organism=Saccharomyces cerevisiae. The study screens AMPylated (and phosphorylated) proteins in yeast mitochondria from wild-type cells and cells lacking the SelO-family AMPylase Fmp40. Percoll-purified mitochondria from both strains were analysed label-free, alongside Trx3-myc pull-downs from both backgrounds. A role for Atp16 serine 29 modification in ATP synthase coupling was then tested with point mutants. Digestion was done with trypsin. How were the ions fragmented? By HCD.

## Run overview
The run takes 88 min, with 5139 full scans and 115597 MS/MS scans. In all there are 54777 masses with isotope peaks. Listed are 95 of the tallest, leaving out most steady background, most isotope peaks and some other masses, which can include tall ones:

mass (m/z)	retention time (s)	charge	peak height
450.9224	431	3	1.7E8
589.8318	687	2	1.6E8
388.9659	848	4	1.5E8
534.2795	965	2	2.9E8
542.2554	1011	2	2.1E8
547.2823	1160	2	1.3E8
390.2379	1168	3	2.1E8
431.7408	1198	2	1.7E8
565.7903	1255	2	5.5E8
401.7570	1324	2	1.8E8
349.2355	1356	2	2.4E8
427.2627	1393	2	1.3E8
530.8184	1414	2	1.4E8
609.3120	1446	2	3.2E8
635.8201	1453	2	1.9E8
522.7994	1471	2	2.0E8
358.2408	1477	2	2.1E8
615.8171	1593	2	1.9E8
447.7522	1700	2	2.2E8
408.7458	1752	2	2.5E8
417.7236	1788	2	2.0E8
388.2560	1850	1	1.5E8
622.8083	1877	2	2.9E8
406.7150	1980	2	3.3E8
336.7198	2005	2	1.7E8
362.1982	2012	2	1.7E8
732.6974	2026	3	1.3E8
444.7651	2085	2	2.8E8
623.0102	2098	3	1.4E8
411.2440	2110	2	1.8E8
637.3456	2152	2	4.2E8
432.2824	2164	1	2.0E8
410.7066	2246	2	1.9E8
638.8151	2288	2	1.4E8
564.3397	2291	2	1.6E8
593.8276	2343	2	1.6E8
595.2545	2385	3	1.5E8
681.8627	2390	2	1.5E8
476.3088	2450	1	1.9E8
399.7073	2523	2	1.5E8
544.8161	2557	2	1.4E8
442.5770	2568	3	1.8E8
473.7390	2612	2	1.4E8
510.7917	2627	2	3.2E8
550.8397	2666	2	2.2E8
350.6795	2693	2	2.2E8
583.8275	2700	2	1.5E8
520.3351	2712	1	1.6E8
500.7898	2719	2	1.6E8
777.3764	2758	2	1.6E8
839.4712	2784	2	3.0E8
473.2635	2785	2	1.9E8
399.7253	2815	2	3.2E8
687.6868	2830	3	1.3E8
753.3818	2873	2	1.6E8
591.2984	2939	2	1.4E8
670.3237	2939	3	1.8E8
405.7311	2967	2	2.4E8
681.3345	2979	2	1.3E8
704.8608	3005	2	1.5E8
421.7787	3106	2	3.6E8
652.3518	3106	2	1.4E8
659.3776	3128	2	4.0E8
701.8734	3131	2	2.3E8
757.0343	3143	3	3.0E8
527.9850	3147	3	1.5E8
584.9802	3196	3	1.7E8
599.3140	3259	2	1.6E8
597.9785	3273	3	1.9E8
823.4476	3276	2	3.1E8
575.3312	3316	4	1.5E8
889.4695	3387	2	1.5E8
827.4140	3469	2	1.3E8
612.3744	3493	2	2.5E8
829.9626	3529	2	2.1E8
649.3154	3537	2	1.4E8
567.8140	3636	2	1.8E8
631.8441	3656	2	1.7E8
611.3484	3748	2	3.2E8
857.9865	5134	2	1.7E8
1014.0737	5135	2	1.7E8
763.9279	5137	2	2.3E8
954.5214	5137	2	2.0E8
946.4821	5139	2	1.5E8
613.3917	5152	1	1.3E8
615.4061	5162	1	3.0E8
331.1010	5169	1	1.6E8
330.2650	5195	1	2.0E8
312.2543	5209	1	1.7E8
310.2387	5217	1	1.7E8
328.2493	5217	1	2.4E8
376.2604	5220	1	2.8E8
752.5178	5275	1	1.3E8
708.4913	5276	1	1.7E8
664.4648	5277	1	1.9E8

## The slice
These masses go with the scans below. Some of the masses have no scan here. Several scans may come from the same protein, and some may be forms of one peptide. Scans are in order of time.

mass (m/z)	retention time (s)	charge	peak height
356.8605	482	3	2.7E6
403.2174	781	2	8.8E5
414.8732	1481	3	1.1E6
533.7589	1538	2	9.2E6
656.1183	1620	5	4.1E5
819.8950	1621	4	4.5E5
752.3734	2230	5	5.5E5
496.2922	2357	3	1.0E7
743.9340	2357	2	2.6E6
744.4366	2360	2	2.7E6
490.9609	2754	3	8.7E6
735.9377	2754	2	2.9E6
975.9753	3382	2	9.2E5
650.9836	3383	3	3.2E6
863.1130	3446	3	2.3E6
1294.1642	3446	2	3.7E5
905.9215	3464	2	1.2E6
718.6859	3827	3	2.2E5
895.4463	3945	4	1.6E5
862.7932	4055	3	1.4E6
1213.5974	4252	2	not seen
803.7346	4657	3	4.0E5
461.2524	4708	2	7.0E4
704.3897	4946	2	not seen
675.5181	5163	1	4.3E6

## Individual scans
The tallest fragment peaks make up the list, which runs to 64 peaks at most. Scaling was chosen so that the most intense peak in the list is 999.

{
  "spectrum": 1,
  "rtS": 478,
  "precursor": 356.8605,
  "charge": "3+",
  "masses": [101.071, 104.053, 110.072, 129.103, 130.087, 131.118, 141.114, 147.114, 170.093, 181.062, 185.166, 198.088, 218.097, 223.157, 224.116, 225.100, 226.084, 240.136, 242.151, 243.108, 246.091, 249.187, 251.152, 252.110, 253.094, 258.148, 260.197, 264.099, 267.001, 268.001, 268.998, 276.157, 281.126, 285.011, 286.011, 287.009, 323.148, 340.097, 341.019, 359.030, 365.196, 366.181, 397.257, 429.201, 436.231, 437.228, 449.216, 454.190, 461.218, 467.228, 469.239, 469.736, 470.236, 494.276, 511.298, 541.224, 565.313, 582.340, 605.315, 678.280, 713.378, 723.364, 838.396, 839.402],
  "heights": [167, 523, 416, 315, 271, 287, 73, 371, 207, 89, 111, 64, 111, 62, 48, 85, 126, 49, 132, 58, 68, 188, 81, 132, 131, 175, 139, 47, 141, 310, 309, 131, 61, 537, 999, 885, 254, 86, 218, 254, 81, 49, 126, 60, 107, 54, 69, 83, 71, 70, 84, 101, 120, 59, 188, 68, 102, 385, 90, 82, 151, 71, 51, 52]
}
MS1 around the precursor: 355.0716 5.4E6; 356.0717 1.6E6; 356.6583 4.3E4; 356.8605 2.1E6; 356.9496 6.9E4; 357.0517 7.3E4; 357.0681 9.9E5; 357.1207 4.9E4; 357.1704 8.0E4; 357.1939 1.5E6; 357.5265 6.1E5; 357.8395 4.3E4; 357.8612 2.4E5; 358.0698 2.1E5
Sequences that fit:
* IQNMANHIK	0.99
Peak labels: 104.053: immonium M, 110.072: immonium H, 582.340: y5, 147.114: y1, 129.103: y1-18, 130.087: y1-17, 323.148: int(ANH), 511.298: y4, 101.071: immonium Q, 713.378: y6, 260.197: y2, 242.151: b2, 397.257: y3, 470.236: y8-17^2+ isotope, 436.231: int(ANHI), 565.313: y5-17, 469.736: y8-17^2+, 454.190: int(MANH), 365.196: int(NHI), 494.276: y4-17

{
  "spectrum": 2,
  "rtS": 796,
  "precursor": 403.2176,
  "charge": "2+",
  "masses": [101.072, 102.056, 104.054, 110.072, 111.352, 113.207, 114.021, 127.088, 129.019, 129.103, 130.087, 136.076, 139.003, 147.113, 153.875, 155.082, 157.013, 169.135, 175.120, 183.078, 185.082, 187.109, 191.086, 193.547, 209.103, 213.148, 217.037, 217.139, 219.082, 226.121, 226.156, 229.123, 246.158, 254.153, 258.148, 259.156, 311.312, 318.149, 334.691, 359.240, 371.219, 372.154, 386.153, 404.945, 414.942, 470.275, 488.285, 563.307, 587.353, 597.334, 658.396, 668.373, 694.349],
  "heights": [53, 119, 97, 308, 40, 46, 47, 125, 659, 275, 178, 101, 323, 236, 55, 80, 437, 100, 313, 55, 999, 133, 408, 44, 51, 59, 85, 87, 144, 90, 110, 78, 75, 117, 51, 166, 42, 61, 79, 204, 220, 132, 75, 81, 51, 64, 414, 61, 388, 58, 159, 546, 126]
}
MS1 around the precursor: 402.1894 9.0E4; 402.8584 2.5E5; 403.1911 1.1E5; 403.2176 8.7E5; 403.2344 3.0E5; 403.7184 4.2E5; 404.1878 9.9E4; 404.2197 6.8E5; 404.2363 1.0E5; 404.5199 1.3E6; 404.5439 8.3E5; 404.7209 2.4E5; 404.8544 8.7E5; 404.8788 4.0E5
Sequences that fit:
* M[Oxidation]AVELAR	0.99
Peak labels: 488.285: y4, 191.086: a2, 587.353: y5, 175.120: y1, 371.219: precursor-64^2+, 359.240: y3, 658.396: y6, 219.082: b2, 102.056: immonium E, 254.153: b3-64, 104.054: immonium M, 155.082: b2-64, 246.158: y2, 470.275: y4-18, 318.149: b3

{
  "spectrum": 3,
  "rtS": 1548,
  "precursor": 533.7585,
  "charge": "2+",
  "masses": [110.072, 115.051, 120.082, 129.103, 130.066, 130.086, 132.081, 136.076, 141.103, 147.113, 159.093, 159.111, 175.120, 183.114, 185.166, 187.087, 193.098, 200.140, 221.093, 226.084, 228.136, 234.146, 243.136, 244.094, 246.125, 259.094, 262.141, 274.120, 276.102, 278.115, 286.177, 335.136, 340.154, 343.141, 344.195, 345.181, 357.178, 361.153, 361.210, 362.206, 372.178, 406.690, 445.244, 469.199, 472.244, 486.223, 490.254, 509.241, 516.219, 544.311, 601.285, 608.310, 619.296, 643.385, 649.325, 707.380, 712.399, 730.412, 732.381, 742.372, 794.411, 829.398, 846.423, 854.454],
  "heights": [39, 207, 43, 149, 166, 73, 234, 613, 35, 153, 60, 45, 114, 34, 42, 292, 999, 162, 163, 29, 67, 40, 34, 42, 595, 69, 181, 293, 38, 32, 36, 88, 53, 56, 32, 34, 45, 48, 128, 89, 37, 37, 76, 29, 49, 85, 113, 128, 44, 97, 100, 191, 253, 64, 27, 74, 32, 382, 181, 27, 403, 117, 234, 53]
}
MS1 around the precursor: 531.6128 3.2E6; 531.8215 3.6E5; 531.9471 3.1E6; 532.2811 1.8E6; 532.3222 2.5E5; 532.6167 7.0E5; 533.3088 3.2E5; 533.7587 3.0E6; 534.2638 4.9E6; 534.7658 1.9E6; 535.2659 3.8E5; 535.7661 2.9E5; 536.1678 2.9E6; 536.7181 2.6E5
Sequences that fit:
* GYNIEEVDK	0.99
Peak labels: 193.098: a2, 136.076: immonium Y, 619.296: y5, 846.423: y7, 732.381: y6, 262.141: y2, 221.093: b2, 200.140: int(NI-28), 147.113: y1, 129.103: y1-18, 361.210: y3, 829.398: y7-17, 490.254: y4, 601.285: y5-18, 335.136: b3, 486.223: int(NIEE), 130.086: y1-17, 259.094: int(EE), 228.136: int(NI), 472.244: y4-18, 357.178: int(NIE), 372.178: int(IEE), 243.136: int(IE), 278.115: int(YN)

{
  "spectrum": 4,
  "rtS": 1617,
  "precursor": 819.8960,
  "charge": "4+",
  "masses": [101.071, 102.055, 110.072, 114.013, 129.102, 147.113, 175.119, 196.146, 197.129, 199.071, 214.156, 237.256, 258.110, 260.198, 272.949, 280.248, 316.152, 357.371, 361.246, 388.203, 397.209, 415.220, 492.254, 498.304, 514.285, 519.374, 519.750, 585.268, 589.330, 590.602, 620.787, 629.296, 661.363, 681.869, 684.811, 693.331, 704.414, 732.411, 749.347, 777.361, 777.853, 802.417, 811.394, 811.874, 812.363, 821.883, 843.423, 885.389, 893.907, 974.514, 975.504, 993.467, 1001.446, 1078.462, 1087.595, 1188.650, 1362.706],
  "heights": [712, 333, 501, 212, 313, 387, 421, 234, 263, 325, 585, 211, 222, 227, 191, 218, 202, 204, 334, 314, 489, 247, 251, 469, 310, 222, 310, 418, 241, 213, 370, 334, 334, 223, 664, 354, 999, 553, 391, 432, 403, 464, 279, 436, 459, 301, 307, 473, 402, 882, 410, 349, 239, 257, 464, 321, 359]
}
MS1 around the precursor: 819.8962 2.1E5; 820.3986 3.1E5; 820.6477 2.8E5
Sequences that fit:
* QLQAQHHPDMAQQGSEQSSTLNQAYHTLK	0.99
Peak labels: 974.514: y8, 101.071: a1, 684.811: b12-17^2+, 214.156: a2, 732.411: y6, 110.072: immonium H, 885.389: b16-17^2+, 498.304: y4, 1087.595: y9, 777.361: b14-17^2+, 585.268: b10-17^2+, 893.907: b16^2+, 147.113: y1, 620.787: b11-17^2+, 1362.706: y12, 693.331: b12^2+, 629.296: b11^2+, 361.246: y3, 661.363: y5, 102.055: immonium E, 1188.650: y10, 129.102: y1-18, 519.750: b9-17^2+, 843.423: b7, 1001.446: b18^2+, 260.198: y2, 258.110: int(EQ)

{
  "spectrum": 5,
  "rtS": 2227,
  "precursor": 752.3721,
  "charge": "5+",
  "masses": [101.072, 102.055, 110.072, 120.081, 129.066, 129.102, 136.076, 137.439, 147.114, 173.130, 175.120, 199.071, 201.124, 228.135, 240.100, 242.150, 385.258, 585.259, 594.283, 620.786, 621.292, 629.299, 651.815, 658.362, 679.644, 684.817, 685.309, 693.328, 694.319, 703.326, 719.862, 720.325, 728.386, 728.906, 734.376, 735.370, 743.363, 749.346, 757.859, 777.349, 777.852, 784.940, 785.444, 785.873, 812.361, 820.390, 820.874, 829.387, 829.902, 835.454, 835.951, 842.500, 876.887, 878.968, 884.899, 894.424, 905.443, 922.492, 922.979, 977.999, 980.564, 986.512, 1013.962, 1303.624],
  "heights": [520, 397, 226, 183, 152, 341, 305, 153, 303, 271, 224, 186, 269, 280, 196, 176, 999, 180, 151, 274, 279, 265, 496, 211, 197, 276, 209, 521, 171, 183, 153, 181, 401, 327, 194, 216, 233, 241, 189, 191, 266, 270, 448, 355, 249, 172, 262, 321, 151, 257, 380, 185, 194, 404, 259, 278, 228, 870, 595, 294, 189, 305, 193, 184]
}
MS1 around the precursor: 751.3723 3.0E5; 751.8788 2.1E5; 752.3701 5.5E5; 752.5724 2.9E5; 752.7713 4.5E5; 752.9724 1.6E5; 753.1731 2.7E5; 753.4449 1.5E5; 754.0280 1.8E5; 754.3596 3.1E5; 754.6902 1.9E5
Relative to scan 4, this peptide measures about 481.27 Da heavier. Shared peaks include that scan's b11^2+ and b12^2+. Shifted by that mass: that scan's y3 to 842.500 (y7 here).
Sequences that fit:
* QLQAQHHPDMAQQGSEQSSTLNQAYHTLKDPLR	0.90
Peak labels: 385.258: y3, 922.492: y16^2+, 693.328: b12^2+, 101.072: a1, 785.444: y13^2+ isotope, 878.968: y15^2+, 728.386: y12^2+, 102.055: immonium E, 835.951: y14^2+ isotope, 785.873: b14^2+, 829.387: b15^2+, 136.076: immonium Y, 986.512: y17^2+, 977.999: y17-17^2+, 228.135: int(LN), 621.292: b11-17^2+ isotope, 684.817: b12-17^2+, 620.786: b11-17^2+, 784.940: y13^2+, 777.852: b14-17^2+ isotope, 629.299: b11^2+, 820.874: b15-17^2+, 884.899: b16-18^2+, 835.454: y14^2+, 110.072: immonium H, 175.120: y1, 777.349: b14-17^2+, 842.500: y7, 585.259: b10-17^2+, 242.150: b2, 820.390: b15-18^2+, 719.862: y12-17^2+

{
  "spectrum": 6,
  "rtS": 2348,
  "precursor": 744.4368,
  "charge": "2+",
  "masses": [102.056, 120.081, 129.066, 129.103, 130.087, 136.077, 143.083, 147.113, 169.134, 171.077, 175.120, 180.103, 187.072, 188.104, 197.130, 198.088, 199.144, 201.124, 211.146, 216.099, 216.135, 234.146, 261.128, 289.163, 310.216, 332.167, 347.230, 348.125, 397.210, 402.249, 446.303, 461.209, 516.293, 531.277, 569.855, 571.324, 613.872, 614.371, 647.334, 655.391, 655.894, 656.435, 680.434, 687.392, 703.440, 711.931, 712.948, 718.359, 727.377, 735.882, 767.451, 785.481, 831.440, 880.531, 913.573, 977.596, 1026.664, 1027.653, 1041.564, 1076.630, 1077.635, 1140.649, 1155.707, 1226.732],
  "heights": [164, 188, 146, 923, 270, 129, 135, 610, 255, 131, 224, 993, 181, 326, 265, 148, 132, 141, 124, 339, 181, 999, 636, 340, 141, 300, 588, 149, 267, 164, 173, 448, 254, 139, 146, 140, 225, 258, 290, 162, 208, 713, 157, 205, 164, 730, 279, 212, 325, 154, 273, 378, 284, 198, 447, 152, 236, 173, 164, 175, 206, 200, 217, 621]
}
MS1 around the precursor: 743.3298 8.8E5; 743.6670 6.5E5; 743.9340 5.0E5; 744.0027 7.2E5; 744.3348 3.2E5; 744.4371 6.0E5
Sequences that fit:
* IM[Oxidation]AELKEPLVLSK selected as M+1	0.99
Peak labels: 234.146: y2, 129.103: y1-18, 711.931: precursor-64^2+, 656.435: y6, 261.128: b2, 1226.732: y11, 147.113: y1, 347.230: y3, 461.209: b4, 913.573: y8, 785.481: y7, 332.167: b3, 831.440: b7, 130.087: y1-17, 397.210: b4-64, 197.130: b2-64, 614.371: y11^2+ isotope, 1026.664: y9, 613.872: y11^2+, 1155.707: y10, 655.894: y12-64^2+ isotope, 687.392: y12^2+, 1140.649: b10, 216.135: y2-18, 446.303: y4, 1041.564: b9, 102.056: immonium E, 655.391: y12-64^2+, 348.125: int(M[Oxidation]AE), 310.216: int(PLV), 201.124: int(LS), 211.146: int(PL)

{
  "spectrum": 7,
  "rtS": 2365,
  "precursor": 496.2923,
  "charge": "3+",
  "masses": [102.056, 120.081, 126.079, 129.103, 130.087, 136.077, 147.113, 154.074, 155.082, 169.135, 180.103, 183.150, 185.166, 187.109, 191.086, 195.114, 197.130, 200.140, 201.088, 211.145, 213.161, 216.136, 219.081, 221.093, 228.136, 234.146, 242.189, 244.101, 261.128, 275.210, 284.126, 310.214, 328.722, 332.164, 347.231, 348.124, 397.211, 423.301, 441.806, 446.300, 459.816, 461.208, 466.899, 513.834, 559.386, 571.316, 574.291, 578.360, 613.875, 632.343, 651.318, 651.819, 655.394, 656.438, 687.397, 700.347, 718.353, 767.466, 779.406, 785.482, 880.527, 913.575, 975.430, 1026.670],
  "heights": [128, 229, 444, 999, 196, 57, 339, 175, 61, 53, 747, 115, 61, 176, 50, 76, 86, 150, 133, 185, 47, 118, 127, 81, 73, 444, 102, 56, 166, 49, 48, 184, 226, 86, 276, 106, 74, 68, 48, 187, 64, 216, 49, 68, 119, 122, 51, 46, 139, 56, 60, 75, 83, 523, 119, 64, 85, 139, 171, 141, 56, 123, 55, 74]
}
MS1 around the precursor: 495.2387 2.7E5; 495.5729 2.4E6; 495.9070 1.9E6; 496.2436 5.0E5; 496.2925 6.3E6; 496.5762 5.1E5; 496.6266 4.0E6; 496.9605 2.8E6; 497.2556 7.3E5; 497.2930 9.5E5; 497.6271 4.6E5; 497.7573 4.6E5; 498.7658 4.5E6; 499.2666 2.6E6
Sequences that fit:
* IM[Oxidation]AELKEPLVLSK	0.99
Peak labels: 129.103: y1-18, 656.438: y6, 234.146: y2, 147.113: y1, 347.231: y3, 328.722: y6^2+, 461.208: b4, 130.087: y1-17, 446.300: y4, 310.214: int(PLV), 261.128: b2, 785.482: y7, 613.875: y11^2+, 767.466: y7-18, 102.056: immonium E, 913.575: y8, 687.397: y12^2+, 559.386: y5, 216.136: y2-18, 348.124: int(M[Oxidation]AE), 332.164: b3, 197.130: b2-64, 655.394: y12-64^2+, 397.211: b4-64, 1026.670: y9, 513.834: y9^2+, 423.301: int(PLVL), 574.291: b5, 578.360: y10^2+

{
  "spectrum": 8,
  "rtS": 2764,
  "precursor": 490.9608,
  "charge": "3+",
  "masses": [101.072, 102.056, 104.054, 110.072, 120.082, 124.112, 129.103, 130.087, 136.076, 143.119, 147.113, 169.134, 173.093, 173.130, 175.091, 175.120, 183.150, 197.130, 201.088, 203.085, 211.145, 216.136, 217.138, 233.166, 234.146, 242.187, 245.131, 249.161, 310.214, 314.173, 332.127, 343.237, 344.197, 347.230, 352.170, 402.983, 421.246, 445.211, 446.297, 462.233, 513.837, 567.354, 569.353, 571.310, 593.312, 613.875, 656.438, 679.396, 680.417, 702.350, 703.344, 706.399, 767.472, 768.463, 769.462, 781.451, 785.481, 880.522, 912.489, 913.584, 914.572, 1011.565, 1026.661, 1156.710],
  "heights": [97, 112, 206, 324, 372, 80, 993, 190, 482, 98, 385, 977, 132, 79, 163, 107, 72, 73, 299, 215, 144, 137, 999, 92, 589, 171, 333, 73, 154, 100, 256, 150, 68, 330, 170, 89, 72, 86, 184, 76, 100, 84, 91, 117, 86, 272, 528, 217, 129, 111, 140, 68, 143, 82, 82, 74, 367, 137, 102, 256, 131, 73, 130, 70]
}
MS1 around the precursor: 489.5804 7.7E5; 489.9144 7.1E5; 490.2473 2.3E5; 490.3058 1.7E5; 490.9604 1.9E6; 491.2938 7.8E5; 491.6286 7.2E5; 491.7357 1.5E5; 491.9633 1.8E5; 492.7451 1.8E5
Compared with scan 7, this peptide measures about 15.99 Da lighter. Shared peaks include scan 7's y3, y4, y6, y7, y8, y9, y9^2+ and y11^2+. Shifted by that mass, divided by the ion's charge: scan 7's b2 to 245.131, b4 to 445.211, y12^2+ to 679.396.
Sequences that fit:
* IMAELKEPLVLSK	0.99
Peak labels: 217.138: a2, 129.103: y1-18, 234.146: y2, 656.438: y6, 147.113: y1, 785.481: y7, 245.131: b2, 347.230: y3, 201.088: int(AE), 613.875: y11^2+, 913.584: y8, 332.127: int(MAE), 679.396: y12^2+, 203.085: int(MA), 104.054: immonium M, 130.087: y1-17, 446.297: y4, 242.187: int(LK), 175.091: int(MA-28), 310.214: int(PLV), 211.145: int(PL), 767.472: y7-18, 216.136: y2-18, 173.093: int(AE-28), 1026.661: y9, 102.056: immonium E, 912.489: b8, 314.173: int(AEL), 513.837: y9^2+, 569.353: y10-18^2+, 445.211: b4, 768.463: y7-17, 183.150: int(PL-28)

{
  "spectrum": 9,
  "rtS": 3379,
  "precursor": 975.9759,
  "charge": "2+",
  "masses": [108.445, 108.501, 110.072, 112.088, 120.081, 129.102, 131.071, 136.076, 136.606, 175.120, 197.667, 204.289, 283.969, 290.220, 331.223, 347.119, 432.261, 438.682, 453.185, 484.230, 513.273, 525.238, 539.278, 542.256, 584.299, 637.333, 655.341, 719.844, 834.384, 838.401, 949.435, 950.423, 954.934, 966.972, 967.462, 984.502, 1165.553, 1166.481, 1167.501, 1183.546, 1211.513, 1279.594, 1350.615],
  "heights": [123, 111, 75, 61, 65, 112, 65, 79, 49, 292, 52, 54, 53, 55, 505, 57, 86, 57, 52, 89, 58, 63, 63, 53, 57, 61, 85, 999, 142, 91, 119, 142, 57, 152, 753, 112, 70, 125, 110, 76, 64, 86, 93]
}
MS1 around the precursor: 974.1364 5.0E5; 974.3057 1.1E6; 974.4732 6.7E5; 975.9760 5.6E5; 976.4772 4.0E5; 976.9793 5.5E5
Sequences that fit:
* LGLNDAAITDEFNMDRR	0.99
Peak labels: 719.844: y12^2+, 967.462: precursor-17^2+, 331.223: y2, 175.120: y1, 966.972: precursor-18^2+, 950.423: y7-17, 834.384: y14^2+, 1166.481: y9-17, 949.435: y7-18, 984.502: b10, 1350.615: y11-17, 838.401: y6, 1279.594: y10-17, 655.341: b7, 120.081: immonium F, 112.088: immonium R-17, 637.333: b7-18, 513.273: b5, 584.299: b6

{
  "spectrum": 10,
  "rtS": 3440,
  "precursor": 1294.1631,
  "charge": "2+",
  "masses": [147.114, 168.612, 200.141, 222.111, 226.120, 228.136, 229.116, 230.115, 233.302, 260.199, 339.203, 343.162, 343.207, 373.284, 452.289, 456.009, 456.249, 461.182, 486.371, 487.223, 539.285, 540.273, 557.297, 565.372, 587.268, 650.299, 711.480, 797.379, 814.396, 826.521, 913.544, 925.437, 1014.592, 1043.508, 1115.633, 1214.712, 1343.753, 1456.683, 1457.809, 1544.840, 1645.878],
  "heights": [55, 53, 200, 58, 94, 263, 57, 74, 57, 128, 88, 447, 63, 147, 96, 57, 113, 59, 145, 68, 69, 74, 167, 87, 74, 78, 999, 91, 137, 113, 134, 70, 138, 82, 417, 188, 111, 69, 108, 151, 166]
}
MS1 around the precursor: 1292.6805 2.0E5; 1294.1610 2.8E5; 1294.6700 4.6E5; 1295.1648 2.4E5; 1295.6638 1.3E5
Sequences that fit:
* NIDLTQEQTSNEVTTSDPQLLLK	0.99
Peak labels: 711.480: y6, 343.162: b3, 1115.633: y10, 228.136: b2, 200.141: a2, 1214.712: y11, 557.297: b5, 1645.878: y15, 1544.840: y14, 373.284: y3, 486.371: y4, 1014.592: y9, 814.396: b7, 913.544: y8, 260.199: y2, 456.249: b4, 1343.753: y12, 1457.809: y13, 452.289: int(PQLL), 226.120: int(PQ), 797.379: b7-17, 339.203: int(PQL), 565.372: int(PQLLL), 1043.508: b9, 230.115: int(TQ), 540.273: b5-17, 925.437: b8-17, 539.285: b5-18, 147.114: y1

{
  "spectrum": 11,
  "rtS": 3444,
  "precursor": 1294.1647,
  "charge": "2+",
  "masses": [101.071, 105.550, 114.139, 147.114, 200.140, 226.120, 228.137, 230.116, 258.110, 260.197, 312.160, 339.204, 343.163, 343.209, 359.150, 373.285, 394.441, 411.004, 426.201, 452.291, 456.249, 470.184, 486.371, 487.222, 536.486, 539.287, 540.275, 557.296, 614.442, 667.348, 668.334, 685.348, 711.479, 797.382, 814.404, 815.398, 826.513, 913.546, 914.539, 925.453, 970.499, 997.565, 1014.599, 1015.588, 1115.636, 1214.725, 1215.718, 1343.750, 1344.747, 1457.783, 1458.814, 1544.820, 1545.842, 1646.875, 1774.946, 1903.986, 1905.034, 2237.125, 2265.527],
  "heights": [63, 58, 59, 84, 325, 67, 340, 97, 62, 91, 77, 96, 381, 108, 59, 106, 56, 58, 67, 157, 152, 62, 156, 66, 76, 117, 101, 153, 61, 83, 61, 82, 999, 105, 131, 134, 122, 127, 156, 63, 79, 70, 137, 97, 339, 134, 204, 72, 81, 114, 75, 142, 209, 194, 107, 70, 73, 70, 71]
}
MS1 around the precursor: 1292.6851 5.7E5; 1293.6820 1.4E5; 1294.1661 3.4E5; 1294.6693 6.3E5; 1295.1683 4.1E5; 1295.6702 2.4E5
The same precursor as scan 10 and at about the same time. The peaks in common include that scan's y6, y8, y9, y10, y11, y12, y13 and y14.
Sequences that fit:
* NIDLTQEQTSNEVTTSDPQLLLK	0.99
Peak labels: 711.479: y6, 343.163: b3, 228.137: b2, 1115.636: y10, 200.140: a2, 452.291: int(PQLL), 486.371: y4, 557.296: b5, 456.249: b4, 1544.820: y14, 1014.599: y9, 1214.725: y11, 814.404: b7, 913.546: y8, 826.513: y7, 539.287: b5-18, 1457.783: y13, 373.285: y3, 797.382: b7-17, 540.275: b5-17, 230.116: int(TQ), 339.204: int(PQL), 260.197: y2, 147.114: y1, 667.348: b6-18, 685.348: b6, 1344.747: y12 isotope, 1343.750: y12, 997.565: y9-17, 226.120: int(PQ), 487.222: int(TQEQ), 101.071: immonium Q, 258.110: int(QE), 668.334: b6-17

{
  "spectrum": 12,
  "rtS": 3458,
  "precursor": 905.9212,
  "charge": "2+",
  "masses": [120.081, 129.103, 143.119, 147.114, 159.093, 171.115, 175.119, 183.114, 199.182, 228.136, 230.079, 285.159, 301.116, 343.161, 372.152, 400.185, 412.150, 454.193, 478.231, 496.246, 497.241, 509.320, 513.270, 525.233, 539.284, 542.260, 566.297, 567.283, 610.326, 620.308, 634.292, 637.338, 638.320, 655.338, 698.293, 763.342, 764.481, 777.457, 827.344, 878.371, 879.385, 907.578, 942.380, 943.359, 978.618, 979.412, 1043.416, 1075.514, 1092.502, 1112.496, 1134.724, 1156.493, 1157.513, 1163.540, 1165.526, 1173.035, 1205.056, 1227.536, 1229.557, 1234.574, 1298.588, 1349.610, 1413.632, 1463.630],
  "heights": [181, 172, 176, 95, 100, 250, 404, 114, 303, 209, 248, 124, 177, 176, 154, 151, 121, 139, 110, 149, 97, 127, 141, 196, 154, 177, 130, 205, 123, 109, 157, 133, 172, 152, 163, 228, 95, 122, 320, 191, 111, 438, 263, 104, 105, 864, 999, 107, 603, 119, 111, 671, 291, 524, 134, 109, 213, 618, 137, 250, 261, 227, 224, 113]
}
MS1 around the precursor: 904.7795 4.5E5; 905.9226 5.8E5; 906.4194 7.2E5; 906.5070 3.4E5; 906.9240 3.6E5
Against scan 9, the neutral mass is about 140.11 Da lighter. Recurring here: scan 9's b5, b7 and y1. Moved by the same mass: that scan's y6 to 698.293 (y5 here).
Sequences that fit:
* LGLNDAAITDEFNM[Oxidation]DR	0.99
Peak labels: 1043.416: y8, 979.412: y8-64, 1156.493: y9, 1227.536: y10, 1092.502: y9-64, 1163.540: y10-64, 175.119: y1, 827.344: y6, 942.380: y7, 1298.588: y11, 171.115: b2, 1234.574: y11-64, 763.342: y6-64, 1349.610: y12-64, 567.283: b6-17, 878.371: y7-64, 120.081: immonium F, 301.116: int(NDA), 143.119: a2, 343.161: int(LND), 638.320: b7-17, 698.293: y5, 372.152: int(NDAA), 655.338: b7, 400.185: int(GLND), 496.246: b5-17, 513.270: b5, 637.338: b7-18, 566.297: b6-18, 285.159: int(GLN)

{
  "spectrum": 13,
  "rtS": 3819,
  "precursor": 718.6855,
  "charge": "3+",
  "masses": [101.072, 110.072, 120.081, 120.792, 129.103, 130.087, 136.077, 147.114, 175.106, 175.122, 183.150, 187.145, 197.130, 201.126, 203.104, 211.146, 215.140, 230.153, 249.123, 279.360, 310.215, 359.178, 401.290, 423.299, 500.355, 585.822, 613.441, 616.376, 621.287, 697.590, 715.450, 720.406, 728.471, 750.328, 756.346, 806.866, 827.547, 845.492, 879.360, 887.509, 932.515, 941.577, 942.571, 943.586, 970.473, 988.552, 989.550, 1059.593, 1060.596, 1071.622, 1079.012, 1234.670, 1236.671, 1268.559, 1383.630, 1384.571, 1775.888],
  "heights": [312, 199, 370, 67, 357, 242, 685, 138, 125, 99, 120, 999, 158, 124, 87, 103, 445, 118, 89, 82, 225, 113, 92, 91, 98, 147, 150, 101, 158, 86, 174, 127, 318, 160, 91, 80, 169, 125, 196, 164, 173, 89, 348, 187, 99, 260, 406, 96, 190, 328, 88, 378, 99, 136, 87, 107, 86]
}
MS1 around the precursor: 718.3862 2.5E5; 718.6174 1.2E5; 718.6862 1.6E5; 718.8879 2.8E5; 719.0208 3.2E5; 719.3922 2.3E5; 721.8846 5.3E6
Sequences that fit:
* TLVDITKDFELEETDEEK	0.90
Peak labels: 187.145: a2, 215.140: b2, 120.081: immonium F, 129.103: y1-18, 130.087: y1-17, 879.360: y7, 750.328: y6, 621.287: y5, 197.130: b2-18, 147.114: y1, 1268.559: y10, 970.473: y16^2+, 756.346: y12^2+, 203.104: y3^2+, 806.866: y13^2+

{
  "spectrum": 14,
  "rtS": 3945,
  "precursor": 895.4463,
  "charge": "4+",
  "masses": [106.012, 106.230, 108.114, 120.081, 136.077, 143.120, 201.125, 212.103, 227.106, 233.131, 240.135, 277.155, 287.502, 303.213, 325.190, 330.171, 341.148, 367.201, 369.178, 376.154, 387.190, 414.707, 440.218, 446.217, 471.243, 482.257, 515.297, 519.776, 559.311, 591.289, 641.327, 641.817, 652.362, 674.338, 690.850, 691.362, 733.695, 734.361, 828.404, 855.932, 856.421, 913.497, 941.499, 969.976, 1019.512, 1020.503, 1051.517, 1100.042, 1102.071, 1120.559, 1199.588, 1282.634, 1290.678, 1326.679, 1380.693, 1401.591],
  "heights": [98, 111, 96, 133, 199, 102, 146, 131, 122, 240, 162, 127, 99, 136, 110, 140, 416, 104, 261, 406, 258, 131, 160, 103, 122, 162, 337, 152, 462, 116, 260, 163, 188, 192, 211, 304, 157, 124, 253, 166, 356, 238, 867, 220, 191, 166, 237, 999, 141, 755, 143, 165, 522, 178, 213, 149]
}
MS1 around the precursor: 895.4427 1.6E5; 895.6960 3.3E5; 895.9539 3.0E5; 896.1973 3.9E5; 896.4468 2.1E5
Sequences that fit:
* NAERPLM[Oxidation]LPENVPYDITFENVTFGYHPDRK	0.90
Peak labels: 1100.042: y18^2+, 941.499: b8, 1120.559: y9, 341.148: int(PEN), 376.154: int(PYD), 515.297: y4, 641.327: b11^2+, 828.404: b7, 913.497: a8, 1051.517: y17^2+, 969.976: y16^2+, 1380.693: b12, 690.850: b12^2+, 136.077: immonium Y, 1019.512: y8, 652.362: y5, 855.932: y14^2+, 440.218: int(PENV), 733.695: y18^3+, 519.776: b9^2+, 201.125: int(VT), 303.213: y2, 120.081: immonium F, 414.707: b7^2+, 227.106: int(PE), 471.243: b8^2+

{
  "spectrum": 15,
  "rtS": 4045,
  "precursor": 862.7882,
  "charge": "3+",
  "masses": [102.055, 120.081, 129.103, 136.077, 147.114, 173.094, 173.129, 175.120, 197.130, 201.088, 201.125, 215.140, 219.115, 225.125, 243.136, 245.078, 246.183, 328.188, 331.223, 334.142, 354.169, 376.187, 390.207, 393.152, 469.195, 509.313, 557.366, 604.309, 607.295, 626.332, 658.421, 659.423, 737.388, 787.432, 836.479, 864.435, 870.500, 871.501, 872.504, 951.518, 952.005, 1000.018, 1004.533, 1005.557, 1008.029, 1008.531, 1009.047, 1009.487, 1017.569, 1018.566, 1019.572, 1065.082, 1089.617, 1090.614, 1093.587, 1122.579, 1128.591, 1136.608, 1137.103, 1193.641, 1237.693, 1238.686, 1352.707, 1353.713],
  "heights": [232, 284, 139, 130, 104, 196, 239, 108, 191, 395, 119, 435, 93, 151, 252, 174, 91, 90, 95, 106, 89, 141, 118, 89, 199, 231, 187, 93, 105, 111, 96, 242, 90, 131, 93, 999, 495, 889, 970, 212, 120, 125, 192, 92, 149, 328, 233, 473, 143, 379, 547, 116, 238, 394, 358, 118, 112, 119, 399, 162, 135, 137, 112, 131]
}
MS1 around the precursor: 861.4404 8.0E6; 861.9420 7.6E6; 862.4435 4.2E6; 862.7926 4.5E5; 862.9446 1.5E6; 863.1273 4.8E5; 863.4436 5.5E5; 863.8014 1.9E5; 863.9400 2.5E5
Sequences that fit: unknown

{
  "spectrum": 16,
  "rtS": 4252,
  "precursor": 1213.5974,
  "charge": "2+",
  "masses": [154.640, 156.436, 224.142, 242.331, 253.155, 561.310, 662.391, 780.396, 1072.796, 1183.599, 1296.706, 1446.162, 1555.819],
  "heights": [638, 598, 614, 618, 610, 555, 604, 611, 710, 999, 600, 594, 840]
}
Sequences that fit:
* IM[Oxidation]FFDEATSALDTHTEQALLR selected as M+1	0.60
Peak labels: 1183.599: y10, 1555.819: y14, 1296.706: y11

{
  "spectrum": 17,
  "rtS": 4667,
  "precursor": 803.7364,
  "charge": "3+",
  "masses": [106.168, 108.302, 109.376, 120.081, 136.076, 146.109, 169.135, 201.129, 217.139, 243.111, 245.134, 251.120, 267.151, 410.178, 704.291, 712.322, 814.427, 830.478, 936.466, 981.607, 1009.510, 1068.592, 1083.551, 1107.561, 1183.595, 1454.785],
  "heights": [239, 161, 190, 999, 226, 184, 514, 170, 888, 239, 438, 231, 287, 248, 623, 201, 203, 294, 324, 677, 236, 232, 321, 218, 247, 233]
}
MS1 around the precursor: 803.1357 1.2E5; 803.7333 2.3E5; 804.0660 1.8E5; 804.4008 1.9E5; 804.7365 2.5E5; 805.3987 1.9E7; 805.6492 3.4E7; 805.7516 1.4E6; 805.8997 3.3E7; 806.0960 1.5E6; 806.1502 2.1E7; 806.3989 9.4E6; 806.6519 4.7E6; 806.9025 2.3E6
Sequences that fit:
* IMFFDEATSALDTHTEQALLR	0.90
Peak labels: 120.081: immonium F, 217.139: a2, 245.134: b2, 830.478: y7, 410.178: int(FFD), 1183.595: y10, 1009.510: y18^2+, 1454.785: y13, 1068.592: y9

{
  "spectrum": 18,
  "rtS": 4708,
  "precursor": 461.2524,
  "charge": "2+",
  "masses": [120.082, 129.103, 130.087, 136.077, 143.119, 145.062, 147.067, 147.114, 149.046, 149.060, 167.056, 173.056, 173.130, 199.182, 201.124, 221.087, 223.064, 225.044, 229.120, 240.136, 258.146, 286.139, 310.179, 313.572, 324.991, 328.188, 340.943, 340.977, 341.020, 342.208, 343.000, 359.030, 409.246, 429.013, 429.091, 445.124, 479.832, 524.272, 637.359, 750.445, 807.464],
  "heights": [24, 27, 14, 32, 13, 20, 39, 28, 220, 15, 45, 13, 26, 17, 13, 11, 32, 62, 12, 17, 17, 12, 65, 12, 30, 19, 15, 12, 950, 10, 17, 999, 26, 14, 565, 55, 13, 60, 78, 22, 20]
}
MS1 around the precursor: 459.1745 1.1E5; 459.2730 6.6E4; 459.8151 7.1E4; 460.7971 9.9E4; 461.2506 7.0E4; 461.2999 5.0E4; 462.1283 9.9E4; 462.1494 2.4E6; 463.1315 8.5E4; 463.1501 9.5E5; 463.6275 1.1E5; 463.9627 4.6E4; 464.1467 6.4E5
Sequences that fit:
* [Acetyl]-IELDYVK	0.90
Peak labels: 637.359: y5, 310.179: y5-18^2+, 524.272: y4, 136.077: immonium Y, 147.114: y1, 129.103: y1-18, 409.246: y3, 130.087: y1-17

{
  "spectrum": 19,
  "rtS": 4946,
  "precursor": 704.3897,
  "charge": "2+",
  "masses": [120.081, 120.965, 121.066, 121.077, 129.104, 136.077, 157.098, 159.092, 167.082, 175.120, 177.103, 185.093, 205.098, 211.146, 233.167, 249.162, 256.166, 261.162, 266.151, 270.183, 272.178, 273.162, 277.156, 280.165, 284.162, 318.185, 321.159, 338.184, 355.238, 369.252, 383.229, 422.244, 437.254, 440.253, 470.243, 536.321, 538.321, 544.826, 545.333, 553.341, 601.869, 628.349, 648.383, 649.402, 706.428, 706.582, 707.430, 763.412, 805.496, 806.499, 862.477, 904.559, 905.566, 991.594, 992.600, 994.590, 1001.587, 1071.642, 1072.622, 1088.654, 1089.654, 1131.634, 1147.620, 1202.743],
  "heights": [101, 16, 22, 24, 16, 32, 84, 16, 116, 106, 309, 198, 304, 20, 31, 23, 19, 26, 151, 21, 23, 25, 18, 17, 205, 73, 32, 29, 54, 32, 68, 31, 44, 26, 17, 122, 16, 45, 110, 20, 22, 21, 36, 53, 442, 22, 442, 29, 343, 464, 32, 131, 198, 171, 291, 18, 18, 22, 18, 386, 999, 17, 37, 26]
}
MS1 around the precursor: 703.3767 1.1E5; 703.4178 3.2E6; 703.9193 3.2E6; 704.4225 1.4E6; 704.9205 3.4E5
Sequences that fit:
* LFGVEVDFVNLR	0.90
Peak labels: 175.120: y1, 120.081: immonium F, 318.185: b3, 1147.620: y10, 648.383: y5, 862.477: y7, 233.167: a2, 763.412: y6, 261.162: b2
Likely also present: GFLPSVVGIVVYR (2+), giving 205.098: b2, 338.184: y2, 437.254: y3, 536.321: y4, 649.402: y5, 706.428: y6, 805.496: y7, 991.594: y9, 1088.654: y10

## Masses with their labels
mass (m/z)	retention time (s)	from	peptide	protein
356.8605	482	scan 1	IQNMANHIK	MRPS28
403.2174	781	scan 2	M[Oxidation]AVELAR	MRPS28
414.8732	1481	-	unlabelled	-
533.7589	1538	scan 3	GYNIEEVDK	MRPS28
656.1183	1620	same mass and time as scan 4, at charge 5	QLQAQHHPDMAQQGSEQSSTLNQAYHTLK	JAC1
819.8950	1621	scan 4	QLQAQHHPDMAQQGSEQSSTLNQAYHTLK	JAC1
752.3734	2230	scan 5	QLQAQHHPDMAQQGSEQSSTLNQAYHTLKDPLR	JAC1
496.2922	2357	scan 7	IM[Oxidation]AELKEPLVLSK	MRPS28
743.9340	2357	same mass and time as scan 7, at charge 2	IM[Oxidation]AELKEPLVLSK	MRPS28
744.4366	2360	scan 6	IM[Oxidation]AELKEPLVLSK selected as M+1	MRPS28
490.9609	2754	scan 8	IMAELKEPLVLSK	MRPS28
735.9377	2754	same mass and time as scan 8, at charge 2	IMAELKEPLVLSK	MRPS28
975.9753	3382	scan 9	LGLNDAAITDEFNMDRR	MRPS28
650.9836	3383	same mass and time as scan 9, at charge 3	LGLNDAAITDEFNMDRR	MRPS28
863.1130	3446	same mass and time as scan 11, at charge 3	NIDLTQEQTSNEVTTSDPQLLLK	JAC1
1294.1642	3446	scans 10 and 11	NIDLTQEQTSNEVTTSDPQLLLK	JAC1
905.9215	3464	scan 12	LGLNDAAITDEFNM[Oxidation]DR	MRPS28
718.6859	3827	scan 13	TLVDITKDFELEETDEEK	HSC82 (or a close relative)
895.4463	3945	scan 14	NAERPLM[Oxidation]LPENVPYDITFENVTFGYHPDRK	ATM1
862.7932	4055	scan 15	unlabelled	-
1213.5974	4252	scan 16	IM[Oxidation]FFDEATSALDTHTEQALLR selected as M+1 (uncertain)	ATM1, if the peptide is right
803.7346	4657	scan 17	IMFFDEATSALDTHTEQALLR	ATM1
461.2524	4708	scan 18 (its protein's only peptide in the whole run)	[Acetyl]-IELDYVK	YPL062W (rests on one peptide)
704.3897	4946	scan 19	LFGVEVDFVNLR	CCA1
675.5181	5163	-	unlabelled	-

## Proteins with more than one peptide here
- Scans 1, 2, 3, 6, 7, 8, 9 and 12: 6 peptides of Small ribosomal subunit protein uS15m (MRPS28, P21771). These scans cover residues 79-100, 155-161, 185-193 and 234-250 of its 286 residues.
- Scans 4, 5, 10 and 11: 3 peptides of J-type co-chaperone JAC1, mitochondrial (JAC1, P53193). These scans cover residues 42-74 and 85-107 of its 184 residues.
- Scans 14 and 17: 2 peptides of Iron-sulfur clusters transporter ATM1, mitochondrial (ATM1, P40416). These scans cover residues 421-450 and 593-613 of its 690 residues. Scan 16 may belong here too.